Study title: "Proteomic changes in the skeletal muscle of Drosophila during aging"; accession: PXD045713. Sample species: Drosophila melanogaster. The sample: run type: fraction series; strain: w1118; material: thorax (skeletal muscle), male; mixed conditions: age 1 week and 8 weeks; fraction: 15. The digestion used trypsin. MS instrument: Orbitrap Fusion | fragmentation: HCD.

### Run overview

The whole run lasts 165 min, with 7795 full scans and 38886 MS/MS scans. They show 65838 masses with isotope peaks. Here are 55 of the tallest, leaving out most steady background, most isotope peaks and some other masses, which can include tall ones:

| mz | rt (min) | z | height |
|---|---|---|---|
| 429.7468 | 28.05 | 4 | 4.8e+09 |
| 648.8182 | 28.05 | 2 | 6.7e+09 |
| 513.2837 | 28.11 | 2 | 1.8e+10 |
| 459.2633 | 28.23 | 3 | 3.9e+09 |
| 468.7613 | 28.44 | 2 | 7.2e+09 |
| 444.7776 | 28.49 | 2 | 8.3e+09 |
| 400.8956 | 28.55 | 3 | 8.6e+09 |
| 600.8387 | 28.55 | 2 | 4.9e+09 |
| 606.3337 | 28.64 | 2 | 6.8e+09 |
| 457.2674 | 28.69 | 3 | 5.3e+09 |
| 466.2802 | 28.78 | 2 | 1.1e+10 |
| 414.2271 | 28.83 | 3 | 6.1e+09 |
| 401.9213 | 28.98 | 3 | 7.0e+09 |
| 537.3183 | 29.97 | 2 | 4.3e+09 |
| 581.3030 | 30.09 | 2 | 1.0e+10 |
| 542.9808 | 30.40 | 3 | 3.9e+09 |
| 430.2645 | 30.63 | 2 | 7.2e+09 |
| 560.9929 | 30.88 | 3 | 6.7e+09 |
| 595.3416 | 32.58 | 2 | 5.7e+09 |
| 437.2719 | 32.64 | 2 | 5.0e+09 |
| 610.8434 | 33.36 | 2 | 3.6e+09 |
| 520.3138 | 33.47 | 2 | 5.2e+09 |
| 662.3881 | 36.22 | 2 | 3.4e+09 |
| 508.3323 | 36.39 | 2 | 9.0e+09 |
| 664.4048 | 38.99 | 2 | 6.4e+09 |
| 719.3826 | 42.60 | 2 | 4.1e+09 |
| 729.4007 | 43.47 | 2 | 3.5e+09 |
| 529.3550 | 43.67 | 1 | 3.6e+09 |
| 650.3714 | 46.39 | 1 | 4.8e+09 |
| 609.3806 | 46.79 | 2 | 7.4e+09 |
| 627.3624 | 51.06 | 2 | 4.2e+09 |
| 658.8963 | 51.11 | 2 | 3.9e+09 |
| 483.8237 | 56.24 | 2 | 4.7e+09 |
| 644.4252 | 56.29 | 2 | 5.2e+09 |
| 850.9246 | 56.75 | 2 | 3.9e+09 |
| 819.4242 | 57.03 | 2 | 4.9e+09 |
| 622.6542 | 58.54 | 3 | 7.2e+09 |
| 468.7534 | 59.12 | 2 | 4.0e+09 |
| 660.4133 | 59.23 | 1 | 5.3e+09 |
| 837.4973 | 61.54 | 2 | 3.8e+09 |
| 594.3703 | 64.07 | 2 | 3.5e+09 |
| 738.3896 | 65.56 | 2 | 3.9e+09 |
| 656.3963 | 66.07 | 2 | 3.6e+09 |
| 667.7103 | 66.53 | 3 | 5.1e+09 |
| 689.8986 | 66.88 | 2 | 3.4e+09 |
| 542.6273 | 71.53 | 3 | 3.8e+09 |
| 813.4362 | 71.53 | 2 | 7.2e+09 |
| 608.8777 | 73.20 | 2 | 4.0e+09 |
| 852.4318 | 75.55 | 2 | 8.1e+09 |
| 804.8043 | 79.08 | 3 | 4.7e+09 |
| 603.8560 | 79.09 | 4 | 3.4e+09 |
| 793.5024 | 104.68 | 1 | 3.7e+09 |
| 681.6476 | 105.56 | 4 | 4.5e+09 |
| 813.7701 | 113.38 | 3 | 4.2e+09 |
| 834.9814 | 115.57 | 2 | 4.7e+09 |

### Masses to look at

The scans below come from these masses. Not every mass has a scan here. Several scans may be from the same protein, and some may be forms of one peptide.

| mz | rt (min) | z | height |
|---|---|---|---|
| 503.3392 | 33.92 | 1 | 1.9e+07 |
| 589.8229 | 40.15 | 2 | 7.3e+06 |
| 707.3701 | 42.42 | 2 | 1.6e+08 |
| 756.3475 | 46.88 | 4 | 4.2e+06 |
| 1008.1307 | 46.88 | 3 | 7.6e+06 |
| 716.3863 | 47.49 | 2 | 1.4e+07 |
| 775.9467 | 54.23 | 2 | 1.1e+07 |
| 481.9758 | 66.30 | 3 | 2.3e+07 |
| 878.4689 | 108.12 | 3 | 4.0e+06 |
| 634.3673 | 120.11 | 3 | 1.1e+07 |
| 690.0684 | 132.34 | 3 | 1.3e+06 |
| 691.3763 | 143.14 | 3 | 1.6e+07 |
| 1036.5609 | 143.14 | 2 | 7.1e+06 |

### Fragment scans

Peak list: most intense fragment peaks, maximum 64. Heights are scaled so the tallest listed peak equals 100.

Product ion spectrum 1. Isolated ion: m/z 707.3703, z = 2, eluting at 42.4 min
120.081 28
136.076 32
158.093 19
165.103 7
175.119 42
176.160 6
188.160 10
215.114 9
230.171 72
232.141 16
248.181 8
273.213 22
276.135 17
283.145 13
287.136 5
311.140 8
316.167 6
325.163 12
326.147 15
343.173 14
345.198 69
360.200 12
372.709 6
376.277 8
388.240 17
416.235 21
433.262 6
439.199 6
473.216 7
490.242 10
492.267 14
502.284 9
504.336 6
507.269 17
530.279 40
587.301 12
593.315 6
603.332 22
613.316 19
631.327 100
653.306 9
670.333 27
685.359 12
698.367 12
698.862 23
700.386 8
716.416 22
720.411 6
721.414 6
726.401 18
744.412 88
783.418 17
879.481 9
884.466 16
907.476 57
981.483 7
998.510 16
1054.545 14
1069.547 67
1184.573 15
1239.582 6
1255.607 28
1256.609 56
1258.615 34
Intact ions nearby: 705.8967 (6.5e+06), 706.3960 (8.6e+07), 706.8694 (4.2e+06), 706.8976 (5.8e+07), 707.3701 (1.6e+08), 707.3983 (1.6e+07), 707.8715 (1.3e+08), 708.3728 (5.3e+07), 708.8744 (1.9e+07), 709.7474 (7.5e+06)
Assignment: [TMT6plex]-DANTIYFQGR, near certain
Protein: Serine protease inhibitor 42Dd (Spn42Dd, Q7YTY6)
Fragment assignments:
175.119  y1
232.141  y2
360.200  y3
507.269  y4
670.333  y5
783.418  y6
884.466  y7
998.510  y8
1069.547  y9
345.198  b1
416.235  b2
530.279  b3
631.327  b4
744.412  b5
907.476  b6
1054.545  b7
158.093  y1-NH3
215.114  y2-NH3
343.173  y3-NH3
490.242  y4-NH3
653.306  y5-NH3
981.483  y8-NH3
613.316  b4-H2O
726.401  b5-H2O
388.240  a2
502.284  a3
603.332  a4
716.416  a5
879.481  a6
698.367  precursor-H2O^2
698.862  precursor-NH3^2
276.135  int(FQ)
283.145  int(YF-CO)
287.136  int(ANT)
311.140  int(YF)
439.199  int(YFQ)
120.081  imm(F)
136.076  imm(Y)
230.171  tag ion

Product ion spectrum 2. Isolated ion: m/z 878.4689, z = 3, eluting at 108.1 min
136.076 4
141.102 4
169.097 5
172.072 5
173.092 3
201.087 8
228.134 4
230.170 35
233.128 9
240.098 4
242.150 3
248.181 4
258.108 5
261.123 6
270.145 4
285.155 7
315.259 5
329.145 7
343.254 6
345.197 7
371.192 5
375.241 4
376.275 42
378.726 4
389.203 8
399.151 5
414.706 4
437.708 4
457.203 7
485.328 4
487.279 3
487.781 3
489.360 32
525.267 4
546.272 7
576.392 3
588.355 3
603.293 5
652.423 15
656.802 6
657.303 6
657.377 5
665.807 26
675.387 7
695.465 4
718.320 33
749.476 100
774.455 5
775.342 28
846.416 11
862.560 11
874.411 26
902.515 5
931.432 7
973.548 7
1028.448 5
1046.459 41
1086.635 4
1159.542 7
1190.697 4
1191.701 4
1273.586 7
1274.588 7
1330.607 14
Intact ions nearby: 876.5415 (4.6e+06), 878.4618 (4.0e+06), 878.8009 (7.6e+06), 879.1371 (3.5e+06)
Assignment: [TMT6plex]-DSNGDGVGDLNGIAEQLPYLK[TMT6plex], near certain
Protein: alpha-glucosidase (Mal-A5, Q5U124)
Fragment assignments:
376.275  y1
489.360  y2
652.423  y3
749.476  y4
375.241  y4^2
862.560  y5
1190.697  y8
345.197  b1
546.272  b3
603.293  b4
718.320  b5
775.342  b6
874.411  b7
931.432  b8
1046.459  b9
1159.542  b10
1273.586  b11
1330.607  b12
1028.448  b9-H2O
846.416  a7
172.072  int(NG)
173.092  int(AE-CO)
201.087  int(AE)
228.134  int(LN)
233.128  int(PY-CO)
240.098  int(EQ-H2O)
242.150  int(QL)
258.108  int(EQ)
261.123  int(PY)
285.155  int(LNG)
329.145  int(AEQ)
371.192  int(EQL)
136.076  imm(Y)
230.170  tag ion
1191.701  y8+i
1274.588  b11+i

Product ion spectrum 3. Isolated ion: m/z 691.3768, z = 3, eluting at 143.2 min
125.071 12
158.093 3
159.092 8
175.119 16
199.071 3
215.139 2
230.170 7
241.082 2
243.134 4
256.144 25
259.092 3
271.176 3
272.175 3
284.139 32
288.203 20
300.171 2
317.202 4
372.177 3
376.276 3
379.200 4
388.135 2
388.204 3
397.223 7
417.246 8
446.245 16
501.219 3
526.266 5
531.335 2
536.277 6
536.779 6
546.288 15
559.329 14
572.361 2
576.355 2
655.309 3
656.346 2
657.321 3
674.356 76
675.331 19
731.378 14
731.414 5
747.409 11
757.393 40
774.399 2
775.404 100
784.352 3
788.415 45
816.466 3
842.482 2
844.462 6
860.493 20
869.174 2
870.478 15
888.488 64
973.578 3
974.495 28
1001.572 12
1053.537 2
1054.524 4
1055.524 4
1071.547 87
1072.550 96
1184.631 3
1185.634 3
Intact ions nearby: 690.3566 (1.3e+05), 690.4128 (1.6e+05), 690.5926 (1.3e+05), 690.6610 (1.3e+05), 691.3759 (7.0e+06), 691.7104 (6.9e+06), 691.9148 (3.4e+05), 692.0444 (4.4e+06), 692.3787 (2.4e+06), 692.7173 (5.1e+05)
Assignment: [TMT6plex]-SELDTLIPWLEEELR, near certain
Protein: Heat shock protein 75 kDa, mitochondrial (Trap1, A1Z6L9)
Fragment assignments:
175.119  y1
288.203  y2
417.246  y3
546.288  y4
675.331  y5
788.415  y6
974.495  y7
1071.547  y8
536.277  y8^2
1184.631  y9
757.393  y12^2
317.202  b1
446.245  b2
559.329  b3
674.356  b4
775.404  b5
888.488  b6
1001.572  b7
158.093  y1-NH3
271.176  y2-NH3
657.321  y5-H2O
1053.537  y8-H2O
1054.524  y8-NH3
656.346  b4-H2O
870.478  b6-H2O
531.335  a3
747.409  a5
860.493  a6
973.578  a7
215.139  int(TL)
241.082  int(EE-H2O)
243.134  int(EL)
256.144  int(PW-CO)
259.092  int(EE)
272.175  int(WL-CO)
284.139  int(PW)
300.171  int(WL)
372.177  int(LEE)
388.135  int(EEE)
397.223  int(IPW)
501.219  int(LEEE)
526.266  int(PWLE)
655.309  int(PWLEE)
784.352  int(PWLEEE)
159.092  imm(W)
230.170  tag ion
536.779  y8^2+i
1055.524  y8-NH3+i
1072.550  y8+i
1185.634  y9+i

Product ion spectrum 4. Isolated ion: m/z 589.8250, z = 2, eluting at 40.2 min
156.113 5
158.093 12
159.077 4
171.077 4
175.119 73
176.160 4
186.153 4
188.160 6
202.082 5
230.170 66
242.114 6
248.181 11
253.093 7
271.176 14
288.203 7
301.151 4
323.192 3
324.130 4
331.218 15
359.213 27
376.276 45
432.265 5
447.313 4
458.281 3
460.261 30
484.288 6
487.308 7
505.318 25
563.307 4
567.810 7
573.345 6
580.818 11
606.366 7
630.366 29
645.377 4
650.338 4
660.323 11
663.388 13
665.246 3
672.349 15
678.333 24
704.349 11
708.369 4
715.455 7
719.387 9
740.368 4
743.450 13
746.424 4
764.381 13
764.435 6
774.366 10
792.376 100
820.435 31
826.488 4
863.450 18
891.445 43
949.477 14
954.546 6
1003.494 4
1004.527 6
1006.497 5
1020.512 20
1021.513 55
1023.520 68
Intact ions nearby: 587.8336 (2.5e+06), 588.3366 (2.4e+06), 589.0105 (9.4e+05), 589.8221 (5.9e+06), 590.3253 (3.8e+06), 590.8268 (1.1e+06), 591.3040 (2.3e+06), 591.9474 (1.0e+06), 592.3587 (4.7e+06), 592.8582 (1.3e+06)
Assignment: [TMT6plex]-ETMSNVLR, near certain
Protein: alpha-glucosidase (Mal-A5, Q5U124)
Fragment assignments:
175.119  y1
288.203  y2
719.387  y6
820.435  y7
359.213  b1
460.261  b2
678.333  b4
792.376  b5
891.445  b6
1004.527  b7
158.093  y1-NH3
271.176  y2-NH3
484.288  y4-NH3
660.323  b4-H2O
774.366  b5-H2O
331.218  a1
432.265  a2
563.307  a3
650.338  a4
764.381  a5
863.450  a6
580.818  precursor-H2O^2
202.082  int(SN)
301.151  int(SNV)
230.170  tag ion

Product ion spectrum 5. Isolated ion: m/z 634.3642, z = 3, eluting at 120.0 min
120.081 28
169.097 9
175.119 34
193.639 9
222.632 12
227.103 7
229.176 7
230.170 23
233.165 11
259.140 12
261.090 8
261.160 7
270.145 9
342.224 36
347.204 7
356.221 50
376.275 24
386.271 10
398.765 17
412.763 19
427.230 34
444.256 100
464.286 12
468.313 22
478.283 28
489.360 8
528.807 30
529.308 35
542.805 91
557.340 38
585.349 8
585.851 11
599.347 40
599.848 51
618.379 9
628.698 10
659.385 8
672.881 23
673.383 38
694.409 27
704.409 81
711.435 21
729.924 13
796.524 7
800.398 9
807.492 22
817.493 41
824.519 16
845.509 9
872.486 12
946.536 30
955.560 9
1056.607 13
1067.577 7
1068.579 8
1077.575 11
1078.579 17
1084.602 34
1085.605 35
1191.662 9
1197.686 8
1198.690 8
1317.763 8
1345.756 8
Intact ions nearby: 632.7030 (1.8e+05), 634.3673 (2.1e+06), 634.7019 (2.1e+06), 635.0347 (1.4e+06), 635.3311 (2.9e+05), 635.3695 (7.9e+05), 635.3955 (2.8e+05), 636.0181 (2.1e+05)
Assignment: [TMT6plex]-RVPELMEIFLPATR, very likely
Protein: AP-1 complex subunit gamma (AP-1gamma, Q7KVR8)
Fragment assignments:
175.119  y1
347.204  y3
444.256  y4
222.632  y4^2
557.340  y5
704.409  y6
817.493  y7
946.536  y8
1077.575  y9
386.271  b1
193.639  b1^2
711.435  b4
356.221  b4^2
824.519  b5
412.763  b5^2
955.560  b6
478.283  b6^2
1084.602  b7
542.805  b7^2
1197.686  b8
599.347  b8^2
672.881  b9^2
259.140  y2-NH3
427.230  y4-NH3
468.313  b2-NH3
694.409  b4-NH3
807.492  b5-NH3
1067.577  b7-NH3
796.524  a5
1056.607  a7
628.698  precursor-NH3^3
169.097  int(PA)
227.103  int(PE)
233.165  int(IF-CO)
261.090  int(ME)
261.160  int(IF)
270.145  int(PAT)
120.081  imm(F)
230.170  tag ion
599.848  b8^2+i
673.383  b9^2+i
1068.579  b7-NH3+i
1085.605  b7+i
1198.690  b8+i

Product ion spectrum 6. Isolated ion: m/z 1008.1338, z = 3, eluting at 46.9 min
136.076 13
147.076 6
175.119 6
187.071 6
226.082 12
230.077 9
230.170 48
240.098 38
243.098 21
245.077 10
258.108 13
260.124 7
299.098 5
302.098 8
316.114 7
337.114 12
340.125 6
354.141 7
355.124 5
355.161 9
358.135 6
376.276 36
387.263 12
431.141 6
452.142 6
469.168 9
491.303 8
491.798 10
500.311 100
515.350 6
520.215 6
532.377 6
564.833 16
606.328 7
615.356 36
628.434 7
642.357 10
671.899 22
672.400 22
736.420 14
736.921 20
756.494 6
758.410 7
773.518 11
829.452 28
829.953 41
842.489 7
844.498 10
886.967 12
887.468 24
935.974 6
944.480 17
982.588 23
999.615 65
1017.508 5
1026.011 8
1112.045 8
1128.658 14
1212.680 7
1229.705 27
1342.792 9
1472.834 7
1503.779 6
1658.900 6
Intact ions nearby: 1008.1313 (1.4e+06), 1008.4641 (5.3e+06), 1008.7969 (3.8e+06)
Assignment: [Acetyl]-AEQNDSNGNYDDGEEITEPEQLRK[TMT6plex], near certain
Protein: Heterogeneous nuclear ribonucleoprotein 87F (Hrb87F, P48810)
Fragment assignments:
376.276  y1
532.377  y2
773.518  y4
387.263  y4^2
999.615  y6
500.311  y6^2
1128.658  y7
564.833  y7^2
1229.705  y8
615.356  y8^2
1342.792  y9
671.899  y9^2
736.420  y10^2
829.452  y12^2
886.967  y13^2
944.480  y14^2
1026.011  y15^2
243.098  b2
515.350  y2-NH3
628.434  y3-NH3
756.494  y4-NH3
982.588  y6-NH3
491.303  y6-H2O^2
491.798  y6-NH3^2
1212.680  y8-NH3
935.974  y14-NH3^2
187.071  int(GE)
230.077  int(ND)
240.098  int(EQ-H2O)
258.108  int(EQ)
302.098  int(DGE)
316.114  int(GEE)
355.161  int(PEQ)
358.135  int(QND)
431.141  int(DGEE)
136.076  imm(Y)
230.170  tag ion
672.400  y9^2+i
736.921  y10^2+i
829.953  y12^2+i
887.468  y13^2+i

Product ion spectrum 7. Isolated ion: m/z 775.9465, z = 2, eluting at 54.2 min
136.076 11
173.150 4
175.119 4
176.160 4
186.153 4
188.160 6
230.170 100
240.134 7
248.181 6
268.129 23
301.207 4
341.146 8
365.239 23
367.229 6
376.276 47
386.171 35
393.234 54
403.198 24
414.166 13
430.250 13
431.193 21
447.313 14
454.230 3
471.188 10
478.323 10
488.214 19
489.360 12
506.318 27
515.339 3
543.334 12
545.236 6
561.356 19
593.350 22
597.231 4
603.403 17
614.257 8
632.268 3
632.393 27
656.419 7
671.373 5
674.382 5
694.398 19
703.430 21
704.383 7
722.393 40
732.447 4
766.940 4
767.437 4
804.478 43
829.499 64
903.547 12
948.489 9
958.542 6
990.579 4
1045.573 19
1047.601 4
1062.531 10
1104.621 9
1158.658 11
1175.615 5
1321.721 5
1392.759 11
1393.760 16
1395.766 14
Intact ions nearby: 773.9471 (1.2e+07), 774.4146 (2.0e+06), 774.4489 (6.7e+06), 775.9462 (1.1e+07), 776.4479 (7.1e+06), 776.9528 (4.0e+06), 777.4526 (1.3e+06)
Assignment: [TMT6plex]-YISEPENLK[TMT6plex], near certain
Protein: Protein Mo25 (Mo25, P91891)
Fragment assignments:
376.276  y1
489.360  y2
603.403  y3
732.447  y4
829.499  y5
958.542  y6
1045.573  y7
1158.658  y8
393.234  b1
506.318  b2
593.350  b3
722.393  b4
948.489  b6
1062.531  b7
1175.615  b8
704.383  b4-H2O
365.239  a1
478.323  a2
694.398  a4
766.940  precursor-H2O^2
767.437  precursor-NH3^2
341.146  int(PEN)
454.230  int(PENL)
136.076  imm(Y)
230.170  tag ion

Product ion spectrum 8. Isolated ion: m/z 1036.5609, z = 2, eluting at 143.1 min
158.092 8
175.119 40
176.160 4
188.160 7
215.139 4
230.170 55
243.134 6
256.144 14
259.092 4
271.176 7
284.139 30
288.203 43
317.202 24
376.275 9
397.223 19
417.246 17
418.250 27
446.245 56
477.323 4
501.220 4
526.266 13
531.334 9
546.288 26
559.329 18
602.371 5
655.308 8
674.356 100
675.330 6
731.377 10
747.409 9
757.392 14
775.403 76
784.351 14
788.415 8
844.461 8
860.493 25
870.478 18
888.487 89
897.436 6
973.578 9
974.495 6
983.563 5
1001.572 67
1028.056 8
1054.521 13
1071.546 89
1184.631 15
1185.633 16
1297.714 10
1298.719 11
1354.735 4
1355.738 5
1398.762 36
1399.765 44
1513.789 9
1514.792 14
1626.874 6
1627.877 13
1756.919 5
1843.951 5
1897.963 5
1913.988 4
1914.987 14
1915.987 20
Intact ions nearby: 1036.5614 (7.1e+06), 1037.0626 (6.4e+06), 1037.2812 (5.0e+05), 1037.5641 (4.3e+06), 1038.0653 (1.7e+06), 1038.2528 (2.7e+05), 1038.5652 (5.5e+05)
Same neutral mass as scan 3, in a different charge state and at about the same time. Recurring here: scan 3's y3, y4, y5, y6, y7, y8, y9 and y12^2.
Assignment: [TMT6plex]-SELDTLIPWLEEELR, near certain
Protein: Heat shock protein 75 kDa, mitochondrial (Trap1, A1Z6L9)
Fragment assignments:
175.119  y1
288.203  y2
417.246  y3
546.288  y4
675.330  y5
788.415  y6
974.495  y7
1071.546  y8
1184.631  y9
1297.714  y10
1398.762  y11
1513.789  y12
757.392  y12^2
1626.874  y13
317.202  b1
446.245  b2
559.329  b3
674.356  b4
775.403  b5
888.487  b6
1001.572  b7
158.092  y1-NH3
271.176  y2-NH3
1054.521  y8-NH3
870.478  b6-H2O
983.563  b7-H2O
418.250  a2
531.334  a3
747.409  a5
860.493  a6
973.578  a7
215.139  int(TL)
243.134  int(EL)
256.144  int(PW-CO)
259.092  int(EE)
284.139  int(PW)
397.223  int(IPW)
501.220  int(LEEE)
526.266  int(PWLE)
655.308  int(PWLEE)
784.351  int(PWLEEE)
230.170  tag ion
1185.633  y9+i
1298.719  y10+i
1399.765  y11+i
1514.792  y12+i

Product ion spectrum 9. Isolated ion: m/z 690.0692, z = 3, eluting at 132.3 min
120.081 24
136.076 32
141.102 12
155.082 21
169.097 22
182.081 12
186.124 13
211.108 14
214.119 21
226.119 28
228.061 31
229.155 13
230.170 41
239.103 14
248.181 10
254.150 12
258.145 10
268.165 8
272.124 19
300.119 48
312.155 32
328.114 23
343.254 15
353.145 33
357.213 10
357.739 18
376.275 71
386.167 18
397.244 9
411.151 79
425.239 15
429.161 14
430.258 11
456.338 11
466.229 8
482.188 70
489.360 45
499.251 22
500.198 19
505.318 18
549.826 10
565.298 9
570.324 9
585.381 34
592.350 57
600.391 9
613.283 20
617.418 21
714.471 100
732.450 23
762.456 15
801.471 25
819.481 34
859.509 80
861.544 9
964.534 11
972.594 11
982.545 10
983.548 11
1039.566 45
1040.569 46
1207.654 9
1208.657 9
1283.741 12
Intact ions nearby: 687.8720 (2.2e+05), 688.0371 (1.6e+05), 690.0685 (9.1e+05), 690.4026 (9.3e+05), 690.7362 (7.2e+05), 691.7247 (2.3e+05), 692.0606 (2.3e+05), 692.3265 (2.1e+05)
Assignment: [TMT6plex]-LLEFSYGPAFPQLK[TMT6plex], near certain
Protein: Uncharacterized protein, isoform H (CG32689, X2JEC6)
Fragment assignments:
376.275  y1
489.360  y2
617.418  y3
714.471  y4
357.739  y4^2
861.544  y5
343.254  b1
456.338  b2
585.381  b3
732.450  b4
819.481  b5
982.545  b6
1039.566  b7
1207.654  b9
600.391  y3-NH3
801.471  b5-H2O
964.534  b6-H2O
226.119  int(GPA)
120.081  imm(F)
136.076  imm(Y)
230.170  tag ion
983.548  b6+i
1040.569  b7+i
1208.657  b9+i

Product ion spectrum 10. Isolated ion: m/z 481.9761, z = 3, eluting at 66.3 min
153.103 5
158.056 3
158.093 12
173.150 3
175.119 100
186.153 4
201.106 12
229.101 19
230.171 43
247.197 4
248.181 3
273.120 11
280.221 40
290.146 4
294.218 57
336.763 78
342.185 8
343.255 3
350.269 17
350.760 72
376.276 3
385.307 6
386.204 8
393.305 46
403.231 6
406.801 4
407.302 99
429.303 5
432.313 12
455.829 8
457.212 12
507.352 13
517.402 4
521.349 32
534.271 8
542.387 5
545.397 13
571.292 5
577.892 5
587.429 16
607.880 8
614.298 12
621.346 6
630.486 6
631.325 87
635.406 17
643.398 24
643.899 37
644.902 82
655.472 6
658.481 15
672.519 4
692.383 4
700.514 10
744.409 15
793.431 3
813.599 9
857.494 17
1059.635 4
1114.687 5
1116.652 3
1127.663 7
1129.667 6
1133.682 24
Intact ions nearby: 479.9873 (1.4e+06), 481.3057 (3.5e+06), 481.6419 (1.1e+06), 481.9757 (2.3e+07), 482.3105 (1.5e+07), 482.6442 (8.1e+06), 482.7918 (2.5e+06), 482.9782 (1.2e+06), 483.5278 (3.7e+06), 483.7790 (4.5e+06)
Assignment: [TMT6plex]-K[TMT6plex]IIPMLDR, near certain
Protein: 10 kDa heat shock protein, mitochondrial (Dmel\CG11267, Q9VU35)
Fragment assignments:
175.119  y1
290.146  y2
403.231  y3
534.271  y4
631.325  y5
744.409  y6
857.494  y7
587.429  b1
294.218  b1^2
700.514  b2
350.760  b2^2
813.599  b3
407.302  b3^2
455.829  b4^2
521.349  b5^2
577.892  b6^2
635.406  b7^2
158.093  y1-NH3
273.120  y2-NH3
386.204  y3-NH3
614.298  y5-NH3
672.519  a2
201.106  int(PM-CO)
229.101  int(PM)
342.185  int(IPM)
457.212  int(PMLD)
230.171  tag ion

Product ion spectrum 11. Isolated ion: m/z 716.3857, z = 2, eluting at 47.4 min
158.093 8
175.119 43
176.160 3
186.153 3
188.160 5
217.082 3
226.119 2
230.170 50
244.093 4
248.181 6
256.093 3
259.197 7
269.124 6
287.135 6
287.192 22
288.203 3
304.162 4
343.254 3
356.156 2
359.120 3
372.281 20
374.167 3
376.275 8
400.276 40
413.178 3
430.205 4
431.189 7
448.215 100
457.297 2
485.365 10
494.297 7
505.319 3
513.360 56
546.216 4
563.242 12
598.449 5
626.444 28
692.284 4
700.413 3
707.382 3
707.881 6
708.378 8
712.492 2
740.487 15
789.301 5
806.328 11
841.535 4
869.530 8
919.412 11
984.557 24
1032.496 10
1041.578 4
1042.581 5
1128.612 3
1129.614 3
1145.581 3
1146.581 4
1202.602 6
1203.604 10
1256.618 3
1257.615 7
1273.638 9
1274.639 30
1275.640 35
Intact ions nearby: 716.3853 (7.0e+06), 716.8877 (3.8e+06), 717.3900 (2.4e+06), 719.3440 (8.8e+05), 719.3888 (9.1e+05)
Assignment: [TMT6plex]-GLLINEDGSER, near certain
Protein: Mitochondrial uncoupling protein Bmcp (Bmcp, Q7K566)
Fragment assignments:
175.119  y1
304.162  y2
448.215  y4
563.242  y5
692.284  y6
806.328  y7
919.412  y8
1032.496  y9
1145.581  y10
287.192  b1
400.276  b2
513.360  b3
626.444  b4
740.487  b5
869.530  b6
984.557  b7
1041.578  b8
1128.612  b9
158.093  y1-NH3
287.135  y2-NH3
374.167  y3-NH3
430.205  y4-H2O
431.189  y4-NH3
546.216  y5-NH3
789.301  y7-NH3
259.197  a1
372.281  a2
485.365  a3
598.449  a4
712.492  a5
841.535  a6
707.382  precursor-H2O^2
217.082  int(SE)
244.093  int(NE)
359.120  int(NED)
230.170  tag ion
1042.581  b8+i
1129.614  b9+i
1146.581  y10+i

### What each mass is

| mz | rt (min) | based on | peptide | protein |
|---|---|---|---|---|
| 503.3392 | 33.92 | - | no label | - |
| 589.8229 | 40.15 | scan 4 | [TMT6plex]-ETMSNVLR | Mal-A5 |
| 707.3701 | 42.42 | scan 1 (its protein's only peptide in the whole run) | [TMT6plex]-DANTIYFQGR | Spn42Dd (rests on one peptide) |
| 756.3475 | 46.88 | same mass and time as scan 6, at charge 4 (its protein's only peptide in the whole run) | [Acetyl]-AEQNDSNGNYDDGEEITEPEQLRK[TMT6plex] | Hrb87F (rests on one peptide) |
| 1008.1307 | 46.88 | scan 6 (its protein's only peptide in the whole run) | [Acetyl]-AEQNDSNGNYDDGEEITEPEQLRK[TMT6plex] | Hrb87F (rests on one peptide) |
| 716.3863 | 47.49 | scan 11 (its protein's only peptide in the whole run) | [TMT6plex]-GLLINEDGSER | Bmcp (rests on one peptide) |
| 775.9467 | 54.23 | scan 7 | [TMT6plex]-YISEPENLK[TMT6plex] | Mo25 |
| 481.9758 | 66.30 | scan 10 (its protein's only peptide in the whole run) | [TMT6plex]-K[TMT6plex]IIPMLDR | 10 kDa heat shock protein, mitochondrial (Q9VU35) (rests on one peptide) |
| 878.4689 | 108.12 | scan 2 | [TMT6plex]-DSNGDGVGDLNGIAEQLPYLK[TMT6plex] | Mal-A5 |
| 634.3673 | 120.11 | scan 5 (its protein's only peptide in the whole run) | [TMT6plex]-RVPELMEIFLPATR | AP-1gamma (rests on one peptide) |
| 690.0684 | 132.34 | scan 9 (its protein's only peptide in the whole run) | [TMT6plex]-LLEFSYGPAFPQLK[TMT6plex] | Uncharacterized protein, isoform H (X2JEC6) (rests on one peptide) |
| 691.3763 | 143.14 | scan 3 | [TMT6plex]-SELDTLIPWLEEELR | Trap1 |
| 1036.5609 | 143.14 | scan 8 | [TMT6plex]-SELDTLIPWLEEELR | Trap1 |

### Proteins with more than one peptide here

- Scans 2 and 4: 2 peptides of alpha-glucosidase (Mal-A5, Q5U124). These scans cover residues 60-80 and 221-228 of its 630 residues.